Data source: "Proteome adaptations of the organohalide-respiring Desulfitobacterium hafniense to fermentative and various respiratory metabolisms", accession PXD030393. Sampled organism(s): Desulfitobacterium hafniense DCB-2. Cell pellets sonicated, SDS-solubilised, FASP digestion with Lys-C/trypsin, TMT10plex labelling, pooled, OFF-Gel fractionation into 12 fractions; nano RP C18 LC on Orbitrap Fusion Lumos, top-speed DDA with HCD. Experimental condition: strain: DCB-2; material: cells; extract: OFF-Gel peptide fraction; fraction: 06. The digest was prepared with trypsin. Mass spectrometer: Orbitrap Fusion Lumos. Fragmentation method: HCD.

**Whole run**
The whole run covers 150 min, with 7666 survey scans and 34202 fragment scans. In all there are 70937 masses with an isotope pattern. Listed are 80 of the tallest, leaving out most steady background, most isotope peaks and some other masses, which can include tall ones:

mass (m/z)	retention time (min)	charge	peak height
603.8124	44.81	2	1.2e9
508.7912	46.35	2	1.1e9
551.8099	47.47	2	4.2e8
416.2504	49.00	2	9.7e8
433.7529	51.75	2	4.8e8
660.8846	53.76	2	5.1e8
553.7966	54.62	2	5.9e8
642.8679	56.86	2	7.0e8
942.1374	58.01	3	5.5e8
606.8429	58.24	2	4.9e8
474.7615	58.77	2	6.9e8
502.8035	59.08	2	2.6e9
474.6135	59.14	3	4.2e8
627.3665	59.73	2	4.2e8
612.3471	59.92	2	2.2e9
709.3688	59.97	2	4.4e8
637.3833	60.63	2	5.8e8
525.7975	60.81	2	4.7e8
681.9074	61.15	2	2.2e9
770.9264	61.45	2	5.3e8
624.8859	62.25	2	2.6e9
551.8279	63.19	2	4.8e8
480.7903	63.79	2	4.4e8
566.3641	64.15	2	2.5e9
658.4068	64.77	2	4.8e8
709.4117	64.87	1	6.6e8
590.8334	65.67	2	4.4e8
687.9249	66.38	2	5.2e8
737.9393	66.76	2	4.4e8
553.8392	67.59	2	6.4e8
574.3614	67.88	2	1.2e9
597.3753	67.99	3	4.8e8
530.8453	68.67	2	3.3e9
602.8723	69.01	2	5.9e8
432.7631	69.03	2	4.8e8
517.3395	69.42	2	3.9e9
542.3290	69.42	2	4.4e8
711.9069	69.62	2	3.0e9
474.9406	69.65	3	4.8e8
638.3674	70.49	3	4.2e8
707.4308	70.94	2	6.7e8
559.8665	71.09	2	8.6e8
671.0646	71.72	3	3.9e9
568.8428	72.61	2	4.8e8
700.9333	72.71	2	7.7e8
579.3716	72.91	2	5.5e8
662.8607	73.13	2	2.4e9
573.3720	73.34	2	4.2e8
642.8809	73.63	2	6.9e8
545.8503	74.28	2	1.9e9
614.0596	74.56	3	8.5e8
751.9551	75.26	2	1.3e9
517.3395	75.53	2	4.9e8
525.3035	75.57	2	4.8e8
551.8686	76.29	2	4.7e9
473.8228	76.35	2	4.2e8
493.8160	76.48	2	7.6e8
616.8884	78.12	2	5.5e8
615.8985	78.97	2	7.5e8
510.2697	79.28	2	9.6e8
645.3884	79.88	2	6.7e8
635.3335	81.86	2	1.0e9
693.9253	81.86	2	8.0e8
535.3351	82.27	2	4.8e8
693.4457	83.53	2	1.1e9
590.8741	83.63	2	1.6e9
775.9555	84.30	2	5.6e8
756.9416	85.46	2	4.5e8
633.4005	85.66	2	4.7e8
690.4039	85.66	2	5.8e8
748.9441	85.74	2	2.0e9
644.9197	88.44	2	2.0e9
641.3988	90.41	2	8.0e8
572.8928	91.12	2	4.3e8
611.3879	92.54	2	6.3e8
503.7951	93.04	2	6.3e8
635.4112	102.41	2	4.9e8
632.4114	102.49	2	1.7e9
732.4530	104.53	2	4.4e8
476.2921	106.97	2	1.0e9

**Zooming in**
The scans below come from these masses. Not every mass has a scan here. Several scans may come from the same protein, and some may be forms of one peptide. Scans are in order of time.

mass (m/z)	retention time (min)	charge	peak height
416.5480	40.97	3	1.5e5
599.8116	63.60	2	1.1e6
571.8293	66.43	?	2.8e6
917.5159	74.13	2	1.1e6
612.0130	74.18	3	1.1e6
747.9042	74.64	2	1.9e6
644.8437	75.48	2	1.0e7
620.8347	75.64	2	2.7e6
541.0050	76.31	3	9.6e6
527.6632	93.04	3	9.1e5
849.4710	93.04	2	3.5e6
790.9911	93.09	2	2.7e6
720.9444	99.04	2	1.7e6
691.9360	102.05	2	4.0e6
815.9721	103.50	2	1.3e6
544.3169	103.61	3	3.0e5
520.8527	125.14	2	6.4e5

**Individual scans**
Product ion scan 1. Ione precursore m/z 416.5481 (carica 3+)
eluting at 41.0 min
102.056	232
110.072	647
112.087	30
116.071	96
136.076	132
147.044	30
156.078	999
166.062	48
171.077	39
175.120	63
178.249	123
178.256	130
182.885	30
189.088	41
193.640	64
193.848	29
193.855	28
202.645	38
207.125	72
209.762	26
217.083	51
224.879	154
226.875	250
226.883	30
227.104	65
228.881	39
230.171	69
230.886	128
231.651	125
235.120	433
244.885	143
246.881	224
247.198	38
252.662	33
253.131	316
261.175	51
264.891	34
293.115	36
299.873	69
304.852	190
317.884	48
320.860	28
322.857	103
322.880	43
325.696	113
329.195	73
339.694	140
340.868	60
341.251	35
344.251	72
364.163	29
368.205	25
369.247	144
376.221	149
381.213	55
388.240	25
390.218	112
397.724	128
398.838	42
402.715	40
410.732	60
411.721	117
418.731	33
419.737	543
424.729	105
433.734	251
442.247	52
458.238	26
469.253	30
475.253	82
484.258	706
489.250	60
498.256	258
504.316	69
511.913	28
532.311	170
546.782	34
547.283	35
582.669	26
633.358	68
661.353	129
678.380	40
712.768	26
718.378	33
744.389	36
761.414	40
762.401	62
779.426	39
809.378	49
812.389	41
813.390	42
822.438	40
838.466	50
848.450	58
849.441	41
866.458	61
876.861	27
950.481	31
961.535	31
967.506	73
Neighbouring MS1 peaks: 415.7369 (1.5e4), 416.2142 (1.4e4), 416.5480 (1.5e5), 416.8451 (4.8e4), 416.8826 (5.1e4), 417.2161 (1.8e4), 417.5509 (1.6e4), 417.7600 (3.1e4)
Possible identities:
1. (+229.16)-RYETSEPH (firm)
Fragment assignments: imm(E) at 102.056; imm(H) at 110.072; imm(R-NH3) at 112.087; imm(Y) at 136.076; y1 at 156.078; b1²⁺ at 193.640; whole tag at 230.171; y2-H2O at 235.120; y2 at 253.131; b3²⁺ at 339.694; y3-H2O at 364.163; b4-H2O²⁺ at 381.213; b4²⁺ at 390.218; b5-H2O²⁺ at 424.729; b5²⁺ at 433.734; b6-H2O²⁺ at 489.250; b6²⁺ at 498.256; b2-NH3 at 532.311; b7²⁺ at 546.782; b7²⁺+i at 547.283; b3-NH3 at 661.353; b3 at 678.380; b4-H2O at 761.414; b4-NH3 at 762.401; b4 at 779.426; a5 at 838.466; b5-H2O at 848.450; b5-NH3 at 849.441; b5 at 866.458

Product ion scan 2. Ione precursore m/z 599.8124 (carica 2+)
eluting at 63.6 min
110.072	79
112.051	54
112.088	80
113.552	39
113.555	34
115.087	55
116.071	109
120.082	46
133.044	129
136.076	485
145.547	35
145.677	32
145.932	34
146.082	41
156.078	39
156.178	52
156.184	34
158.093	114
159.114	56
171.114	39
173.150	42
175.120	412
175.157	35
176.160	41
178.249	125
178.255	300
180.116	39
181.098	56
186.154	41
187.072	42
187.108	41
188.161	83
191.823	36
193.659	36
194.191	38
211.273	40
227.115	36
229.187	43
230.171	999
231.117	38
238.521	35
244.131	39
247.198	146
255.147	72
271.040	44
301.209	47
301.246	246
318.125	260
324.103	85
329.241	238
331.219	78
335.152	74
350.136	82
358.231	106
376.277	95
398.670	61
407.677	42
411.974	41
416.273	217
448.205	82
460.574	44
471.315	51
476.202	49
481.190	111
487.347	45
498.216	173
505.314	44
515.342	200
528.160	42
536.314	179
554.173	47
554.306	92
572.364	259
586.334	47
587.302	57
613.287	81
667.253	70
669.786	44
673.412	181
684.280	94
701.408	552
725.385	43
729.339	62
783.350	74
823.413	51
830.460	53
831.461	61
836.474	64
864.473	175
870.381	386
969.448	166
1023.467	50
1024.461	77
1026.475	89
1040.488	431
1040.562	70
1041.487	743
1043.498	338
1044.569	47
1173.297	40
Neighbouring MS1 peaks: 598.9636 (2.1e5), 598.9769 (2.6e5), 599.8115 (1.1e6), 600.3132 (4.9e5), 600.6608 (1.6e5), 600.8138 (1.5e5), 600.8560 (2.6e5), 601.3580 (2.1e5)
Possible identities:
1. (+229.16)-VSVGEYC(+57.02)R (firm)
Fragment assignments: imm(R-NH3) at 112.088; imm(C(cam)) at 133.044; imm(Y) at 136.076; y1-NH3 at 158.093; y1 at 175.120; whole tag at 230.171; int SVG at 244.131; a1 at 301.246; y2-NH3 at 318.125; b1 at 329.241; y2 at 335.152; int GEY at 350.136; b2 at 416.273; y3-NH3 at 481.190; a3 at 487.347; y3 at 498.216; b3 at 515.342; b4 at 572.364; y5-NH3 at 667.253; a5 at 673.412; y5 at 684.280; b5 at 701.408; y6 at 783.350; a6 at 836.474; b6 at 864.473; y7 at 870.381

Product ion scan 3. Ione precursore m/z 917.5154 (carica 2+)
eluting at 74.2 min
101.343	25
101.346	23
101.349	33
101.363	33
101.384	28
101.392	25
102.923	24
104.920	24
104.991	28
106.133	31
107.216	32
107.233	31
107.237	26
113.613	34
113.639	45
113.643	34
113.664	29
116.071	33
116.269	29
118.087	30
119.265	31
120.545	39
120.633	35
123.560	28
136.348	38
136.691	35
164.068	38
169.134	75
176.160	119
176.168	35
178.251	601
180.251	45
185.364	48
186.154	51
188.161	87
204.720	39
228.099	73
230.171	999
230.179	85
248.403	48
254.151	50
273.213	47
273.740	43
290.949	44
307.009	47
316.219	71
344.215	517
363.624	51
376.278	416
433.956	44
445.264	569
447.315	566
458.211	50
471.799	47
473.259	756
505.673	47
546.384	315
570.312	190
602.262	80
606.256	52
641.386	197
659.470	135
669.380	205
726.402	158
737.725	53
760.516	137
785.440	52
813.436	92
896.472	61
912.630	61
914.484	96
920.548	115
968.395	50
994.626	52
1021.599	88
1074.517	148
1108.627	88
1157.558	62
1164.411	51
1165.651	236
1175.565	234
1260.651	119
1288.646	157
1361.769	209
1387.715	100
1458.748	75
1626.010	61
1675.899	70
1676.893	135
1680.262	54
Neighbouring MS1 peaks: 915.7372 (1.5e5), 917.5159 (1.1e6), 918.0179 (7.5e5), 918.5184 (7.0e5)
Possible identities:
1. (+229.16)-NEPVGSTC(+57.02)TIVAK(+229.16) (firm)
Fragment assignments: whole tag at 230.171; int PVG at 254.151; a1 at 316.219; b1 at 344.215; y1 at 376.278; a2 at 445.264; y2 at 447.315; b2 at 473.259; y3 at 546.384; b3 at 570.312; int PVGSTC(+57.02) at 602.262; a4 at 641.386; y4 at 659.470; b4 at 669.380; b5 at 726.402; y5 at 760.516; a6 at 785.440; b6 at 813.436; b7-H2O at 896.472; b7 at 914.484; y6 at 920.548; y7 at 1021.599; b8 at 1074.517; y8 at 1108.627; b9-H2O at 1157.558; y9 at 1165.651; b9 at 1175.565; a10 at 1260.651; b10 at 1288.646; y11 at 1361.769; b11 at 1387.715; b12 at 1458.748

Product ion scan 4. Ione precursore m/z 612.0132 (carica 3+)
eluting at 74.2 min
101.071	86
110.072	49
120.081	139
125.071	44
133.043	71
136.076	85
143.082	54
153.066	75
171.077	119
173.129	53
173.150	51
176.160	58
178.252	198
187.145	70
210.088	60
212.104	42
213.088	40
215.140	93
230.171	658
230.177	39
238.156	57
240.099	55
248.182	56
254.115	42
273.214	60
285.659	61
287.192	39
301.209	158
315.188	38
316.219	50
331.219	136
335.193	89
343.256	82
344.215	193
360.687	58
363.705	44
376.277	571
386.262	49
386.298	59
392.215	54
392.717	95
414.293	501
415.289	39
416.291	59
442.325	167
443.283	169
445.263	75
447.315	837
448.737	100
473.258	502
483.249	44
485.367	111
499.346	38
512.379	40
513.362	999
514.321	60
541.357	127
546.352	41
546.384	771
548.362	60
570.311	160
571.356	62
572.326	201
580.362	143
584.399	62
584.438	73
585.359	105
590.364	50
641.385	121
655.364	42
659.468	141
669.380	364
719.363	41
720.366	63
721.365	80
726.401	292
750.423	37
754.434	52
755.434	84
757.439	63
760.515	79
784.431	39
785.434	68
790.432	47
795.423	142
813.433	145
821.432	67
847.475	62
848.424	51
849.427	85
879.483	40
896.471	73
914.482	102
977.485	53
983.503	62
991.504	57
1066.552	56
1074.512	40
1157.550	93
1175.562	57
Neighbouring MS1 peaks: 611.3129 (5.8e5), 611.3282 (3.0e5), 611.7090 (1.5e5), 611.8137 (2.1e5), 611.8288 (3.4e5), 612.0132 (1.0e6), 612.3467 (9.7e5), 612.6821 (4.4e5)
The same neutral mass as scan 3, at another charge and at about the same time. Recurring here: that scan's b7, b8, b9, y1, y2, y3, y4 and y5.
Possible identities:
1. (+229.16)-NEPVGSTC(+57.02)TIVAK(+229.16) (firm)
Fragment assignments: imm(C(cam)) at 133.043; whole tag at 230.171; a1 at 316.219; b1 at 344.215; y1 at 376.277; a2 at 445.263; y2 at 447.315; b2 at 473.258; y3 at 546.384; b3 at 570.311; a4 at 641.385; y4 at 659.468; b4 at 669.380; b5 at 726.401; y5 at 760.515; a6 at 785.434; b6-H2O at 795.423; b6 at 813.433; b7-H2O at 896.471; b7 at 914.482; b8 at 1074.512; b9-H2O at 1157.550; b9 at 1175.562

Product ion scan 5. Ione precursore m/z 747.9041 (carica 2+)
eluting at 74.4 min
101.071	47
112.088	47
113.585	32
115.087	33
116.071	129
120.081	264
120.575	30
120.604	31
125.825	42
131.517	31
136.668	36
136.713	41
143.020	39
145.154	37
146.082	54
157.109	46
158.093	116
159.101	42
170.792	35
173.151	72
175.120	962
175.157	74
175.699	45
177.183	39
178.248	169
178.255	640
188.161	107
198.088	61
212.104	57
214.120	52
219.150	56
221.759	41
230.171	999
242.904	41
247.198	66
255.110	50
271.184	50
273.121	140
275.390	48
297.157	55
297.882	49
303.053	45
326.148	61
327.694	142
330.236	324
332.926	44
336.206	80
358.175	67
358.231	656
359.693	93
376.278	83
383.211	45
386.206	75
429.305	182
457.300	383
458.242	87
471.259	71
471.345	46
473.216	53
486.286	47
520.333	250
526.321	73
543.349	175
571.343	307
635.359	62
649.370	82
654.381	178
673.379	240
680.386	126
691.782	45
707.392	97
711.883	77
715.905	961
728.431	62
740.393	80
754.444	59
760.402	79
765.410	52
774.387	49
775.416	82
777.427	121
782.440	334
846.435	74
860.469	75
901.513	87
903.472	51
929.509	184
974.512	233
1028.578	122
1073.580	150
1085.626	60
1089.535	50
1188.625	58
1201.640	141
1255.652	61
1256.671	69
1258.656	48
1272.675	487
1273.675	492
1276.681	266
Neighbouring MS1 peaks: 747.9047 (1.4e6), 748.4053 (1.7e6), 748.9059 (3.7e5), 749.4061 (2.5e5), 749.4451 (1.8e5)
Possible identities:
1. (+229.16)-QVNM(+15.99)QFVIDR (firm)
Fragment assignments: imm(Q) at 101.071; imm(R-NH3) at 112.088; imm(F) at 120.081; y1-H2O at 157.109; y1-NH3 at 158.093; y1 at 175.120; whole tag at 230.171; y2-NH3 at 273.121; a1 at 330.236; b1 at 358.231; y3-NH3 at 386.206; a2 at 429.305; b2 at 457.300; a3 at 543.349; b3 at 571.343; y5 at 649.370; b4-CH4SO at 654.381; prec-CH4SO²⁺ at 715.905; y6-NH3 at 760.402; y6 at 777.427; b5-CH4SO at 782.440; b5 at 846.435; y7-CH4SO at 860.469; b6-CH4SO at 929.509; y8-CH4SO at 974.512; b7-CH4SO at 1028.578; y9-CH4SO at 1073.580; b8-NH3 at 1188.625

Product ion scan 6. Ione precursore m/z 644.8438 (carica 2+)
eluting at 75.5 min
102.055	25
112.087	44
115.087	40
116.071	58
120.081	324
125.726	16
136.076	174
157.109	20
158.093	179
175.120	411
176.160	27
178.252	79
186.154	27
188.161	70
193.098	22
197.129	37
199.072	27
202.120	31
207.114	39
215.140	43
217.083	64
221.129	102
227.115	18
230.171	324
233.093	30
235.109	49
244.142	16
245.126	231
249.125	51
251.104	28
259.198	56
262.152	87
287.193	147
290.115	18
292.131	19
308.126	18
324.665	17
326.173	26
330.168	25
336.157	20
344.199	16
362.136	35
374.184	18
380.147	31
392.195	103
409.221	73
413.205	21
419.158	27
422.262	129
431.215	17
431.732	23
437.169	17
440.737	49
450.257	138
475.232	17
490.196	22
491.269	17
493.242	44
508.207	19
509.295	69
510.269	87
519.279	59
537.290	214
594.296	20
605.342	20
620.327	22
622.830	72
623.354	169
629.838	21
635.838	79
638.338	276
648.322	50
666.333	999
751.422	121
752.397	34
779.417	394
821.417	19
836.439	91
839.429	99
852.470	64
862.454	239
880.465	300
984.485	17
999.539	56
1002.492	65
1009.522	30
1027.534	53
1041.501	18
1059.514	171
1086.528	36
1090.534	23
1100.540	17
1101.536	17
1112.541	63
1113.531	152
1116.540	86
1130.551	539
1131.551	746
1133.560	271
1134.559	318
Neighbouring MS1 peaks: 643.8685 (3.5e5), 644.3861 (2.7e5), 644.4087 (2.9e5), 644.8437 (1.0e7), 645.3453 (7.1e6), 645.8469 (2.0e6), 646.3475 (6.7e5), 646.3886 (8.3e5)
Possible identities:
1. (+229.16)-GYSEITFSR (firm)
Fragment assignments: imm(E) at 102.055; imm(R-NH3) at 112.087; imm(F) at 120.081; imm(Y) at 136.076; y1-H2O at 157.109; y1-NH3 at 158.093; y1 at 175.120; int IT-H2O at 197.129; int SE-H2O at 199.072; int FS-CO at 207.114; int IT at 215.140; int SE at 217.083; int TF-CO at 221.129; whole tag at 230.171; int YS-H2O at 233.093; int FS at 235.109; y2-H2O at 244.142; y2-NH3 at 245.126; int TF at 249.125; int YS at 251.104; a1 at 259.198; y2 at 262.152; b1 at 287.193; int SEI at 330.168; int TFS at 336.157; int YSE-H2O at 362.136; int YSE at 380.147; y3-NH3 at 392.195; y3 at 409.221; a2 at 422.262; int SEIT at 431.215; b2 at 450.257; y4-NH3 at 493.242; a3 at 509.295; y4 at 510.269; b3-H2O at 519.279; b3 at 537.290; y5-H2O at 605.342; y5 at 623.354; prec-H2O²⁺ at 635.838; a4 at 638.338; b4-H2O at 648.322; b4 at 666.333; a5 at 751.422; y6 at 752.397; b5 at 779.417; y7-H2O at 821.417; y7 at 839.429; a6 at 852.470; b6-H2O at 862.454; b6 at 880.465; y8-H2O at 984.485; a7 at 999.539; y8 at 1002.492; b7-H2O at 1009.522; b7 at 1027.534

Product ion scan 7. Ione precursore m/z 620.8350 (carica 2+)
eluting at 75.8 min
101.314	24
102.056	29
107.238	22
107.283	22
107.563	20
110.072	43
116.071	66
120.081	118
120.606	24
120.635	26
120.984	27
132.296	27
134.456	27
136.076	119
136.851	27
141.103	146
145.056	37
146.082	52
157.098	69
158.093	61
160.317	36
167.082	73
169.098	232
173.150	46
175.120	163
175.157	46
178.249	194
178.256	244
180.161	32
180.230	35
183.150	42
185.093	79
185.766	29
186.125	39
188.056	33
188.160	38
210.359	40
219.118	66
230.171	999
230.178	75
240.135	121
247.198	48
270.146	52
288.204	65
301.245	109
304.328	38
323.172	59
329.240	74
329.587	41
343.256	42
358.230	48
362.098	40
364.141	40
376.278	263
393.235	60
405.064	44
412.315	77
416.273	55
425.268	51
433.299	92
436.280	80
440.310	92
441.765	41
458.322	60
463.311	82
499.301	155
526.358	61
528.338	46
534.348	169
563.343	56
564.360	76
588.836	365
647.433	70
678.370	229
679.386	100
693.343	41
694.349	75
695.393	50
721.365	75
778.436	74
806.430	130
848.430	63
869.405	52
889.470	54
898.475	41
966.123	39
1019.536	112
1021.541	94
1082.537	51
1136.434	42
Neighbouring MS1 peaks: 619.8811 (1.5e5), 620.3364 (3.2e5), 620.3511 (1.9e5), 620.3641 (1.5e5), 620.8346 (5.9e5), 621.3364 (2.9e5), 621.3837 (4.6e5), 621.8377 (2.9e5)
Possible identities:
1. (+229.16)-VSFDQM(+15.99)LR (good)
Fragment assignments: imm(F) at 120.081; y1-NH3 at 158.093; y1 at 175.120; whole tag at 230.171; y2 at 288.204; a1 at 301.245; b1 at 329.240; b2 at 416.273; y4-CH4SO at 499.301; b3 at 563.343; prec-CH4SO²⁺ at 588.836; b4 at 678.370; a5 at 778.436; b5 at 806.430; y7-CH4SO at 848.430; b6-CH4SO at 889.470

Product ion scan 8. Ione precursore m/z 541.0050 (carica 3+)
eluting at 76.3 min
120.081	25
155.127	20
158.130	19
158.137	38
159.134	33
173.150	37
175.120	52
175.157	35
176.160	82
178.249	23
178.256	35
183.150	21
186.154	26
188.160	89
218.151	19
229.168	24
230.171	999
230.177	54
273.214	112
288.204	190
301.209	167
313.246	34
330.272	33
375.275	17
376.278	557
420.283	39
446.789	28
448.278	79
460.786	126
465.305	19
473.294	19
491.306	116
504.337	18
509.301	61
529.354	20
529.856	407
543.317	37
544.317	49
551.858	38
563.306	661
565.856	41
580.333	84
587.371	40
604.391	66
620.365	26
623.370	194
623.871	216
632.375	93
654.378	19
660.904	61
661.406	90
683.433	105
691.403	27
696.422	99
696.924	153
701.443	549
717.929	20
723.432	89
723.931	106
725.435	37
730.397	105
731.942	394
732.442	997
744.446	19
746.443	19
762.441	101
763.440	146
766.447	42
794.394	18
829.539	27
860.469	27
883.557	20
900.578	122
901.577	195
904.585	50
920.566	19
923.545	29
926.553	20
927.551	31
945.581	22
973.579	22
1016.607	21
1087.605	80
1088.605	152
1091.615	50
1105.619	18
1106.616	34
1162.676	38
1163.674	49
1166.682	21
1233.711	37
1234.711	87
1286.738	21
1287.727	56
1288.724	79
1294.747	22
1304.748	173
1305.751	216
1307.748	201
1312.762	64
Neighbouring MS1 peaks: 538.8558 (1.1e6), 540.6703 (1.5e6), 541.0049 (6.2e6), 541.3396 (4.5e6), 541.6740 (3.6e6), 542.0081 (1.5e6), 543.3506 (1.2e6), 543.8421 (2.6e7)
Possible identities:
1. (+229.16)-AFDK(+229.16)PLDK(+229.16) (firm)
Fragment assignments: imm(F) at 120.081; whole tag at 230.171; a1 at 273.214; b1 at 301.209; y1 at 376.278; a2 at 420.283; b2 at 448.278; b4²⁺ at 460.786; y2-H2O at 473.294; y2 at 491.306; y5²⁺ at 529.856; b3 at 563.306; b6²⁺ at 565.856; y6²⁺ at 587.371; y3 at 604.391; int FDK(+229.16) at 620.365; b7²⁺ at 623.370; b7²⁺+i at 623.871; y7²⁺ at 660.904; y7²⁺+i at 661.406; y4-H2O at 683.433; y4 at 701.443; b4 at 920.566

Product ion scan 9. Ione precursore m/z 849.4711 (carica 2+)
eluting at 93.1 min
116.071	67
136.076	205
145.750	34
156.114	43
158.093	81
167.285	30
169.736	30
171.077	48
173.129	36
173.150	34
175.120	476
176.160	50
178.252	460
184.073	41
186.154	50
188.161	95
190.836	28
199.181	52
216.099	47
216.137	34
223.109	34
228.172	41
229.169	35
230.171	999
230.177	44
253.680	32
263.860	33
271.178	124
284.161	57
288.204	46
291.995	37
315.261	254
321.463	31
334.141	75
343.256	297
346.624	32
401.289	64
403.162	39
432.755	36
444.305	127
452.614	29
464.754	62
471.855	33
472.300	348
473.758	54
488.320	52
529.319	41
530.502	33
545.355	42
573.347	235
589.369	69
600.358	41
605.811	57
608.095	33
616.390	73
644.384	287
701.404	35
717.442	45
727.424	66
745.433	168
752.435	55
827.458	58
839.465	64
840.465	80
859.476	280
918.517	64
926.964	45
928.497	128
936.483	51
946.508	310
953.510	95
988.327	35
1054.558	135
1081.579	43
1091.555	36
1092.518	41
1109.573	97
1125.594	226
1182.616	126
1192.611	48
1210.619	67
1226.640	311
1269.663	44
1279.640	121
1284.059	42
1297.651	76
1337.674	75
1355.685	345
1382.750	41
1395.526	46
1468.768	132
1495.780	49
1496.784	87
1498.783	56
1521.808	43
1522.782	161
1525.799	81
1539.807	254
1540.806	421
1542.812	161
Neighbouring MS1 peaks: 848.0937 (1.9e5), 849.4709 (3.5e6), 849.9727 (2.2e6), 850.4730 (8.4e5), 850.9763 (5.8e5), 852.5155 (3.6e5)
Possible identities:
1. (+229.16)-LETATNSYTSLLR (firm)
Fragment assignments: imm(Y) at 136.076; y1-NH3 at 158.093; y1 at 175.120; int TN at 216.099; whole tag at 230.171; y2-NH3 at 271.178; y2 at 288.204; a1 at 315.261; b1 at 343.256; y3 at 401.289; a2 at 444.305; b2 at 472.300; y4 at 488.320; a3 at 545.355; b3 at 573.347; y5 at 589.369; a4 at 616.390; b4 at 644.384; a5 at 717.442; b5-H2O at 727.424; b5 at 745.433; y6 at 752.435; y7 at 839.465; prec-H2O²⁺ at 840.465; b6 at 859.476; a7 at 918.517; b7-H2O at 928.497; y8-NH3 at 936.483; b7 at 946.508; y8 at 953.510; y9 at 1054.558; a8 at 1081.579; b8-H2O at 1091.555; b8 at 1109.573; y10 at 1125.594; b9-H2O at 1192.611; b9 at 1210.619; y11 at 1226.640; a10 at 1269.663; b10-H2O at 1279.640; b10 at 1297.651; y12-H2O at 1337.674; y12 at 1355.685

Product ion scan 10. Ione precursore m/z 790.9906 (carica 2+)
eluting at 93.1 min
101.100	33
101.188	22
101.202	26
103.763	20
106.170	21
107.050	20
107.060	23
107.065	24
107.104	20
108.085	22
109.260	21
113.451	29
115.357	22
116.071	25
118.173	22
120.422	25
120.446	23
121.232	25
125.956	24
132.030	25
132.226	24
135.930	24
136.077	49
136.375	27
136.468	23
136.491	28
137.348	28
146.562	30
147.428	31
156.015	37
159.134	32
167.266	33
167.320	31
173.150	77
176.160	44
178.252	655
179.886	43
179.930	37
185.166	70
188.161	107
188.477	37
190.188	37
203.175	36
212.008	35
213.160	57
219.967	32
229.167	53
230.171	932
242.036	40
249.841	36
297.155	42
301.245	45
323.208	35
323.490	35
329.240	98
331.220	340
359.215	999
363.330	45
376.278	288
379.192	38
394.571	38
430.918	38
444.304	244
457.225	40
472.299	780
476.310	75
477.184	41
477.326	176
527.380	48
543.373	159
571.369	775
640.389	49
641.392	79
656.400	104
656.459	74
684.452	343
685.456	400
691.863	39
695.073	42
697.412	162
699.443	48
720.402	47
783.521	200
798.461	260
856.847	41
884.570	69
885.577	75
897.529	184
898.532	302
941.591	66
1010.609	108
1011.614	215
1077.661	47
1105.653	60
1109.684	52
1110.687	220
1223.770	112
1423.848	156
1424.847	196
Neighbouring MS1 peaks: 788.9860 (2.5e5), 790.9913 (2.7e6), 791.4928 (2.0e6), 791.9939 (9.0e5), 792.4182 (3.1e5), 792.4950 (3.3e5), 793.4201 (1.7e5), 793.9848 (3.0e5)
Possible identities:
1. (+229.16)-EIVIVTGYTK(+229.16) (firm)
Fragment assignments: imm(Y) at 136.077; int IV-CO at 185.166; int IV at 213.160; whole tag at 230.171; a1 at 331.220; b1 at 359.215; y1 at 376.278; a2 at 444.304; b2 at 472.299; y2 at 477.326; a3 at 543.373; b3 at 571.369; y3 at 640.389; a4 at 656.459; b4 at 684.452; y4 at 697.412; b5 at 783.521; y5 at 798.461; b6 at 884.570; b6+i at 885.577; y6 at 897.529; b7 at 941.591; y7 at 1010.609; y8 at 1109.684

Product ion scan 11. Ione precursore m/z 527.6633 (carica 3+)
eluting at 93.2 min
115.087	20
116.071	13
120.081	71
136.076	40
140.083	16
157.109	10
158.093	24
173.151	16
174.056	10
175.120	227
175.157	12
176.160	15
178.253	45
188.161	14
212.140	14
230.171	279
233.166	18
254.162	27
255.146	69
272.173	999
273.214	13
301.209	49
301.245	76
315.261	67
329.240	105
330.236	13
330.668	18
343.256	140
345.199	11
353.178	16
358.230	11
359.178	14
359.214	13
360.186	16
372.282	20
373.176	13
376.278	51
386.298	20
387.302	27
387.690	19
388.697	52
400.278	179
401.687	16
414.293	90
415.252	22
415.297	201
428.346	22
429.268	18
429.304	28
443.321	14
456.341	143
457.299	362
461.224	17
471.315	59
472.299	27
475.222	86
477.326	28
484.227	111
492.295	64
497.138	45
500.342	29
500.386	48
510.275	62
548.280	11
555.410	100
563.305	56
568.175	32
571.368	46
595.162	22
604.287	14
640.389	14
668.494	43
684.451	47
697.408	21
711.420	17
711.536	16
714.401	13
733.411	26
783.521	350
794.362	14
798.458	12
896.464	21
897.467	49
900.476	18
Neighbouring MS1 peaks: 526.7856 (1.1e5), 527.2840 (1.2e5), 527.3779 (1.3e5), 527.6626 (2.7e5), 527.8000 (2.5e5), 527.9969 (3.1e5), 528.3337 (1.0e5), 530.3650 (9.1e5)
Same neutral mass as scan 10, in a different charge state and at about the same time. Shared peaks include that scan's b3, b4, b5, y1, y2, y3, y4 and y5.
Possible identities:
1. (+229.16)-EIVIVTGYTK(+229.16) (good)
Fragment assignments: imm(Y) at 136.076; whole tag at 230.171; b1 at 359.214; y1 at 376.278; b2 at 472.299; y2 at 477.326; b3 at 571.368; y3 at 640.389; b4 at 684.451; y4 at 697.408; b5 at 783.521; y5 at 798.458

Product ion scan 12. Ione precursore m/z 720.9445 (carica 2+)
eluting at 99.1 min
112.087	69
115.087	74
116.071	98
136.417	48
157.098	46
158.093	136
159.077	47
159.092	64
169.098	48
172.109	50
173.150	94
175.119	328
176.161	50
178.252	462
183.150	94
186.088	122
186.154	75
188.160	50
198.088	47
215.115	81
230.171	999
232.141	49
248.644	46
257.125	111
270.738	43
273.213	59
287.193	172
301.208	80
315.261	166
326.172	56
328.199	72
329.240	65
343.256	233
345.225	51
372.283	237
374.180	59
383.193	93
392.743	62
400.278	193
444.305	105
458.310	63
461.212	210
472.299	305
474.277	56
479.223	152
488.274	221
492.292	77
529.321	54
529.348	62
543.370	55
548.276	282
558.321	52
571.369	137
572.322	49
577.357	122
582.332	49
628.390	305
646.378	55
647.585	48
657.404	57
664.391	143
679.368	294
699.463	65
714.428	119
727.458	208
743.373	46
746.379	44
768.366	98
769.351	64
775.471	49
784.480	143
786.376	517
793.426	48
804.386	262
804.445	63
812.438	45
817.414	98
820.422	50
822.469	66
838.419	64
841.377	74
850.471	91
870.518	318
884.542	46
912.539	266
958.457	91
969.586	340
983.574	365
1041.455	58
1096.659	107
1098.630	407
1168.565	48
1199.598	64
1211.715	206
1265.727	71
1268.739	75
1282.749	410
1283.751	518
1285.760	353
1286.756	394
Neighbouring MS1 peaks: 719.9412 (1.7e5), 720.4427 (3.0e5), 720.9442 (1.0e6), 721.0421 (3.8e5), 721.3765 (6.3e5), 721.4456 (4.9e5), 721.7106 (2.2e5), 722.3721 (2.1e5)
Possible identities:
1. (+229.16)-LEVGVGQALLGR (firm)
Fragment assignments: imm(R-NH3) at 112.087; y1-NH3 at 158.093; y1 at 175.119; y2-NH3 at 215.115; whole tag at 230.171; y2 at 232.141; int GQA at 257.125; a1 at 315.261; y3-NH3 at 328.199; b1 at 343.256; y3 at 345.225; a2 at 444.305; y4 at 458.310; b2 at 472.299; y5 at 529.348; a3 at 543.370; b3 at 571.369; b4 at 628.390; y6 at 657.404; a5 at 699.463; y7 at 714.428; b5 at 727.458; b6 at 784.480; y9 at 870.518; a7 at 884.542; b7 at 912.539; y10 at 969.586; b8 at 983.574; b9 at 1096.659; y11 at 1098.630

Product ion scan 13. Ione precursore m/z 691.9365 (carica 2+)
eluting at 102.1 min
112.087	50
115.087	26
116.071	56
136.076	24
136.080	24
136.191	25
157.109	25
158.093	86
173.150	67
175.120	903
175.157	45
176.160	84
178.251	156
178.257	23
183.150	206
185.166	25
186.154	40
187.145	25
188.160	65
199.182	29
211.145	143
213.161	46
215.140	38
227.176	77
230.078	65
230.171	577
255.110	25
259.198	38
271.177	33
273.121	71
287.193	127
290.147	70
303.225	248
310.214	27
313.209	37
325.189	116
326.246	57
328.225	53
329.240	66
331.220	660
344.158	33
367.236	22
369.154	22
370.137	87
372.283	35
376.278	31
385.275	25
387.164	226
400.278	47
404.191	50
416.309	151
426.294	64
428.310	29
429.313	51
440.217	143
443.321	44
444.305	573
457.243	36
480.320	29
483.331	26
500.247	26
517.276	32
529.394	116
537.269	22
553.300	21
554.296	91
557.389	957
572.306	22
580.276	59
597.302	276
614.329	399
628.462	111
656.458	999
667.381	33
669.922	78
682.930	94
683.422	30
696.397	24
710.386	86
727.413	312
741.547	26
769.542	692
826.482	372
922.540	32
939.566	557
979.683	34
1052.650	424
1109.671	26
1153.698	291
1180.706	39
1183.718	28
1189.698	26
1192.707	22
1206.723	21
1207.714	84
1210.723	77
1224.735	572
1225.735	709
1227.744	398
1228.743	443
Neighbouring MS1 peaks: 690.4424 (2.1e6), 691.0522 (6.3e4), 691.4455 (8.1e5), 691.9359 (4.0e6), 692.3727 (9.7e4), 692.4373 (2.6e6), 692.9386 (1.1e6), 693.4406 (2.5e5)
Possible identities:
1. (+229.16)-TILVLPINDR (firm)
Fragment assignments: imm(R-NH3) at 112.087; y1-H2O at 157.109; y1-NH3 at 158.093; y1 at 175.120; int LP-CO at 183.150; int LV-CO at 185.166; int IL-CO at 199.182; int LP at 211.145; int LV at 213.161; int IL at 227.176; int ND at 230.078; whole tag at 230.171; y2-NH3 at 273.121; y2 at 290.147; a1 at 303.225; int VLP at 310.214; int PIN at 325.189; int ILV at 326.246; b1 at 331.220; y3-NH3 at 387.164; y3 at 404.191; a2 at 416.309; b2-H2O at 426.294; int PIND at 440.217; b2 at 444.305; y4-NH3 at 500.247; y4 at 517.276; a3 at 529.394; b3 at 557.389; y5-NH3 at 597.302; y5 at 614.329; a4 at 628.462; b4 at 656.458; prec-H2O²⁺ at 682.930; prec-NH3²⁺ at 683.422; y6-NH3 at 710.386; y6 at 727.413; a5 at 741.547; b5 at 769.542; y7 at 826.482; y8-NH3 at 922.540; y8 at 939.566; b7 at 979.683; y9 at 1052.650

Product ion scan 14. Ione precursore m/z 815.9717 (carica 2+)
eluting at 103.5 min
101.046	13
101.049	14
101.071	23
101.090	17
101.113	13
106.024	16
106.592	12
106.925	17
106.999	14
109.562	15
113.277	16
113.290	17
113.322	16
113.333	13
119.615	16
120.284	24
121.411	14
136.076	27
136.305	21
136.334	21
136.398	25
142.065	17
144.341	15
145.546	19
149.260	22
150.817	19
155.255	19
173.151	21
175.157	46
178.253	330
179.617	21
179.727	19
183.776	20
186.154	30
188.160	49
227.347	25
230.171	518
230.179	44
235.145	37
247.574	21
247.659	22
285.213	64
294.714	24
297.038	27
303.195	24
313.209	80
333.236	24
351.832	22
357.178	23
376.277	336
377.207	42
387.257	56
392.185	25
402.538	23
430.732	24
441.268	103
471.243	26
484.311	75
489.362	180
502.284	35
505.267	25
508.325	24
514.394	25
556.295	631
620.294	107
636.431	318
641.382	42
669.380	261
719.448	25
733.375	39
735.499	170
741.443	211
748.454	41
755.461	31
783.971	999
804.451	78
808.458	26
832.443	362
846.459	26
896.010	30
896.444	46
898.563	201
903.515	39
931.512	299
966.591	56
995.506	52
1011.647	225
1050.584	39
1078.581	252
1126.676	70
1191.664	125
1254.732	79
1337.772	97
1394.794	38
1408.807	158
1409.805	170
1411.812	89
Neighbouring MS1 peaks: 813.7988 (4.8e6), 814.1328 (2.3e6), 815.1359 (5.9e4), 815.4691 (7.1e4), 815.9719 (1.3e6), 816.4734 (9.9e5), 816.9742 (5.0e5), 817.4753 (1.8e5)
Possible identities:
1. (+229.16)-M(+15.99)QDIYVFLK(+229.16) (firm)
Fragment assignments: imm(Q) at 101.071; imm(Y) at 136.076; whole tag at 230.171; int QDI at 357.178; y1 at 376.277; b1 at 377.207; int DIY at 392.185; y5-NH3²⁺ at 441.268; y2 at 489.362; b2 at 505.267; b3-CH4SO at 556.295; b3 at 620.294; y3 at 636.431; b4-CH4SO at 669.380; b4 at 733.375; y4 at 735.499; prec-CH4SO²⁺ at 783.971; b5-CH4SO at 832.443; b5 at 896.444; y5 at 898.563; b6-CH4SO at 931.512; b6 at 995.506; y6 at 1011.647; b7-CH4SO at 1078.581; y7 at 1126.676; b8-CH4SO at 1191.664; y8 at 1254.732

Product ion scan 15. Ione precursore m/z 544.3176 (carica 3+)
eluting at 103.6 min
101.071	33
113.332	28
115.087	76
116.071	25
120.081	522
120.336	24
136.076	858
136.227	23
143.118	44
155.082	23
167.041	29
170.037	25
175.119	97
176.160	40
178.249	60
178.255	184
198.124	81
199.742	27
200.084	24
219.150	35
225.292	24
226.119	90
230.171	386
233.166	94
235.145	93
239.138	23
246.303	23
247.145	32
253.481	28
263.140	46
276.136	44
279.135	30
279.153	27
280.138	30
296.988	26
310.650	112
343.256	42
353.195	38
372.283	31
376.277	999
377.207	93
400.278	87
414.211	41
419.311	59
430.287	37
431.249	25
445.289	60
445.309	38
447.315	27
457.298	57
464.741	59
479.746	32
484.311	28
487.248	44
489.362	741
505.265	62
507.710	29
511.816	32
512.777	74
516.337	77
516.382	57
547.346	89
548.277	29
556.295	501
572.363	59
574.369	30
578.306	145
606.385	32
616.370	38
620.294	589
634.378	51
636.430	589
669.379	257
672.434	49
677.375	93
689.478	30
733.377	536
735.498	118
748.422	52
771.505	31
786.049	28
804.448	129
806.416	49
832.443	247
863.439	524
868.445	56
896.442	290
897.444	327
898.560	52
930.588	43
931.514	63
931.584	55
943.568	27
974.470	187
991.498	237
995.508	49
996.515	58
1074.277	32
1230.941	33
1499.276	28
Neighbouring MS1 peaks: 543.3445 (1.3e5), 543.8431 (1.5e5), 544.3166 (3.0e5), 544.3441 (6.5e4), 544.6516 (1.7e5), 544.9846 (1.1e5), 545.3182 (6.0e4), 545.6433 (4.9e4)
Same neutral mass as scan 14, in a different charge state and at about the same time. The peaks in common include that scan's b4, b5, b6, y1, y2, y3, y4 and y5.
Possible identities:
1. (+229.16)-M(+15.99)QDIYVFLK(+229.16) (firm)
Fragment assignments: imm(Q) at 101.071; imm(F) at 120.081; imm(Y) at 136.076; int VF-CO at 219.150; whole tag at 230.171; int YV-CO at 235.145; int VF at 247.145; int YV at 263.140; y1 at 376.277; b1 at 377.207; y2 at 489.362; b2 at 505.265; b3-CH4SO at 556.295; b3 at 620.294; y3 at 636.430; b4-CH4SO at 669.379; b4 at 733.377; y4 at 735.498; b5-CH4SO at 832.443; a5 at 868.445; b5 at 896.442; b5+i at 897.444; y5 at 898.560; b6-CH4SO at 931.514; b6 at 995.508; b6+i at 996.515

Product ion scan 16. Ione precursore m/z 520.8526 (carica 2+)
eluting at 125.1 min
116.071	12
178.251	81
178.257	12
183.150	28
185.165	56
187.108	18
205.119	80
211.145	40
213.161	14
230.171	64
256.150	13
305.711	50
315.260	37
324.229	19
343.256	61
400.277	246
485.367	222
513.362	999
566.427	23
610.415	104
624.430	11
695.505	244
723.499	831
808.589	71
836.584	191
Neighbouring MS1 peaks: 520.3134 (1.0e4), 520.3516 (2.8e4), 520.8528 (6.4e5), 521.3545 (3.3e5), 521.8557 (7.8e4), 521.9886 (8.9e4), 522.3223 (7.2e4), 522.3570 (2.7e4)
Possible identities:
1. (+229.16)-LGIPLLVS (firm)
Fragment assignments: int IP-CO at 183.150; int LV-CO at 185.165; y2-H2O at 187.108; y2 at 205.119; int IP at 211.145; int LV at 213.161; whole tag at 230.171; a1 at 315.260; int IPL at 324.229; b1 at 343.256; b2 at 400.277; a3 at 485.367; b3 at 513.362; b4 at 610.415; a5 at 695.505; b5 at 723.499; a6 at 808.589; b6 at 836.584

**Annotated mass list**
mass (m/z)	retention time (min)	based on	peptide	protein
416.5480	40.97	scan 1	(+229.16)-RYETSEPH	HAD superfamily (Subfamily IIIA) phosphatase, TIGR01668 (B8FQ95)
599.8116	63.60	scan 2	(+229.16)-VSVGEYC(+57.02)R	Peptidase C14, ICE, catalytic subunit p20, active site (B8FTR3)
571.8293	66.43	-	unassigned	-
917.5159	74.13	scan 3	(+229.16)-NEPVGSTC(+57.02)TIVAK(+229.16)	inorganic diphosphatase (B8FP42)
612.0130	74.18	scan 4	(+229.16)-NEPVGSTC(+57.02)TIVAK(+229.16)	inorganic diphosphatase (B8FP42)
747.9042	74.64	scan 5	(+229.16)-QVNM(+15.99)QFVIDR	aspartate kinase (B8G1K9)
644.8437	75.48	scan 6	(+229.16)-GYSEITFSR	aspartate kinase (B8G1K9)
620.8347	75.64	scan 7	(+229.16)-VSFDQM(+15.99)LR	Peptidase C14, ICE, catalytic subunit p20, active site (B8FTR3)
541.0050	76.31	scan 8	(+229.16)-AFDK(+229.16)PLDK(+229.16)	inorganic diphosphatase (B8FP42)
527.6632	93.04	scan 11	(+229.16)-EIVIVTGYTK(+229.16)	aspartate kinase (B8G1K9)
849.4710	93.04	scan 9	(+229.16)-LETATNSYTSLLR	Nucleotidyl transferase AbiEii/AbiGii toxin family protein (B8FXQ0)
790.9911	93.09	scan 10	(+229.16)-EIVIVTGYTK(+229.16)	aspartate kinase (B8G1K9)
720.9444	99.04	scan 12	(+229.16)-LEVGVGQALLGR	Peptidase C14, ICE, catalytic subunit p20, active site (B8FTR3)
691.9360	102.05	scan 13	(+229.16)-TILVLPINDR	HAD superfamily (Subfamily IIIA) phosphatase, TIGR01668 (B8FQ95)
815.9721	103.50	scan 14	(+229.16)-M(+15.99)QDIYVFLK(+229.16)	Nucleotidyl transferase AbiEii/AbiGii toxin family protein (B8FXQ0)
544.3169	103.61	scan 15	(+229.16)-M(+15.99)QDIYVFLK(+229.16)	Nucleotidyl transferase AbiEii/AbiGii toxin family protein (B8FXQ0)
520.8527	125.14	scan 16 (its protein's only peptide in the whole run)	(+229.16)-LGIPLLVS	cheD (rests on one peptide)

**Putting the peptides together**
- Scans 1 and 13: 2 peptides of HAD superfamily (Subfamily IIIA) phosphatase, TIGR01668 (Dhaf_3538, B8FQ95). These scans cover residues 134-143 and 164-171 of its 176 residues.
- Scans 2, 7 and 12: 3 peptides of Peptidase C14, ICE, catalytic subunit p20, active site (Dhaf_4147, B8FTR3). These scans cover residues 38-45, 90-101 and 419-426 of its 433 residues.
- Scans 3, 4 and 8: 2 peptides of inorganic diphosphatase (Dhaf_1515, B8FP42). These scans cover residues 348-360 and 512-519 of its 544 residues.
- Scans 5, 6, 10 and 11: 3 peptides of aspartate kinase (Dhaf_3243, B8G1K9). These scans cover residues 193-202, 214-222 and 434-443 of its 460 residues.
- Scans 9, 14 and 15: 2 peptides of Nucleotidyl transferase AbiEii/AbiGii toxin family protein (Dhaf_4654, B8FXQ0). These scans cover residues 90-102 and 285-293 of its 335 residues.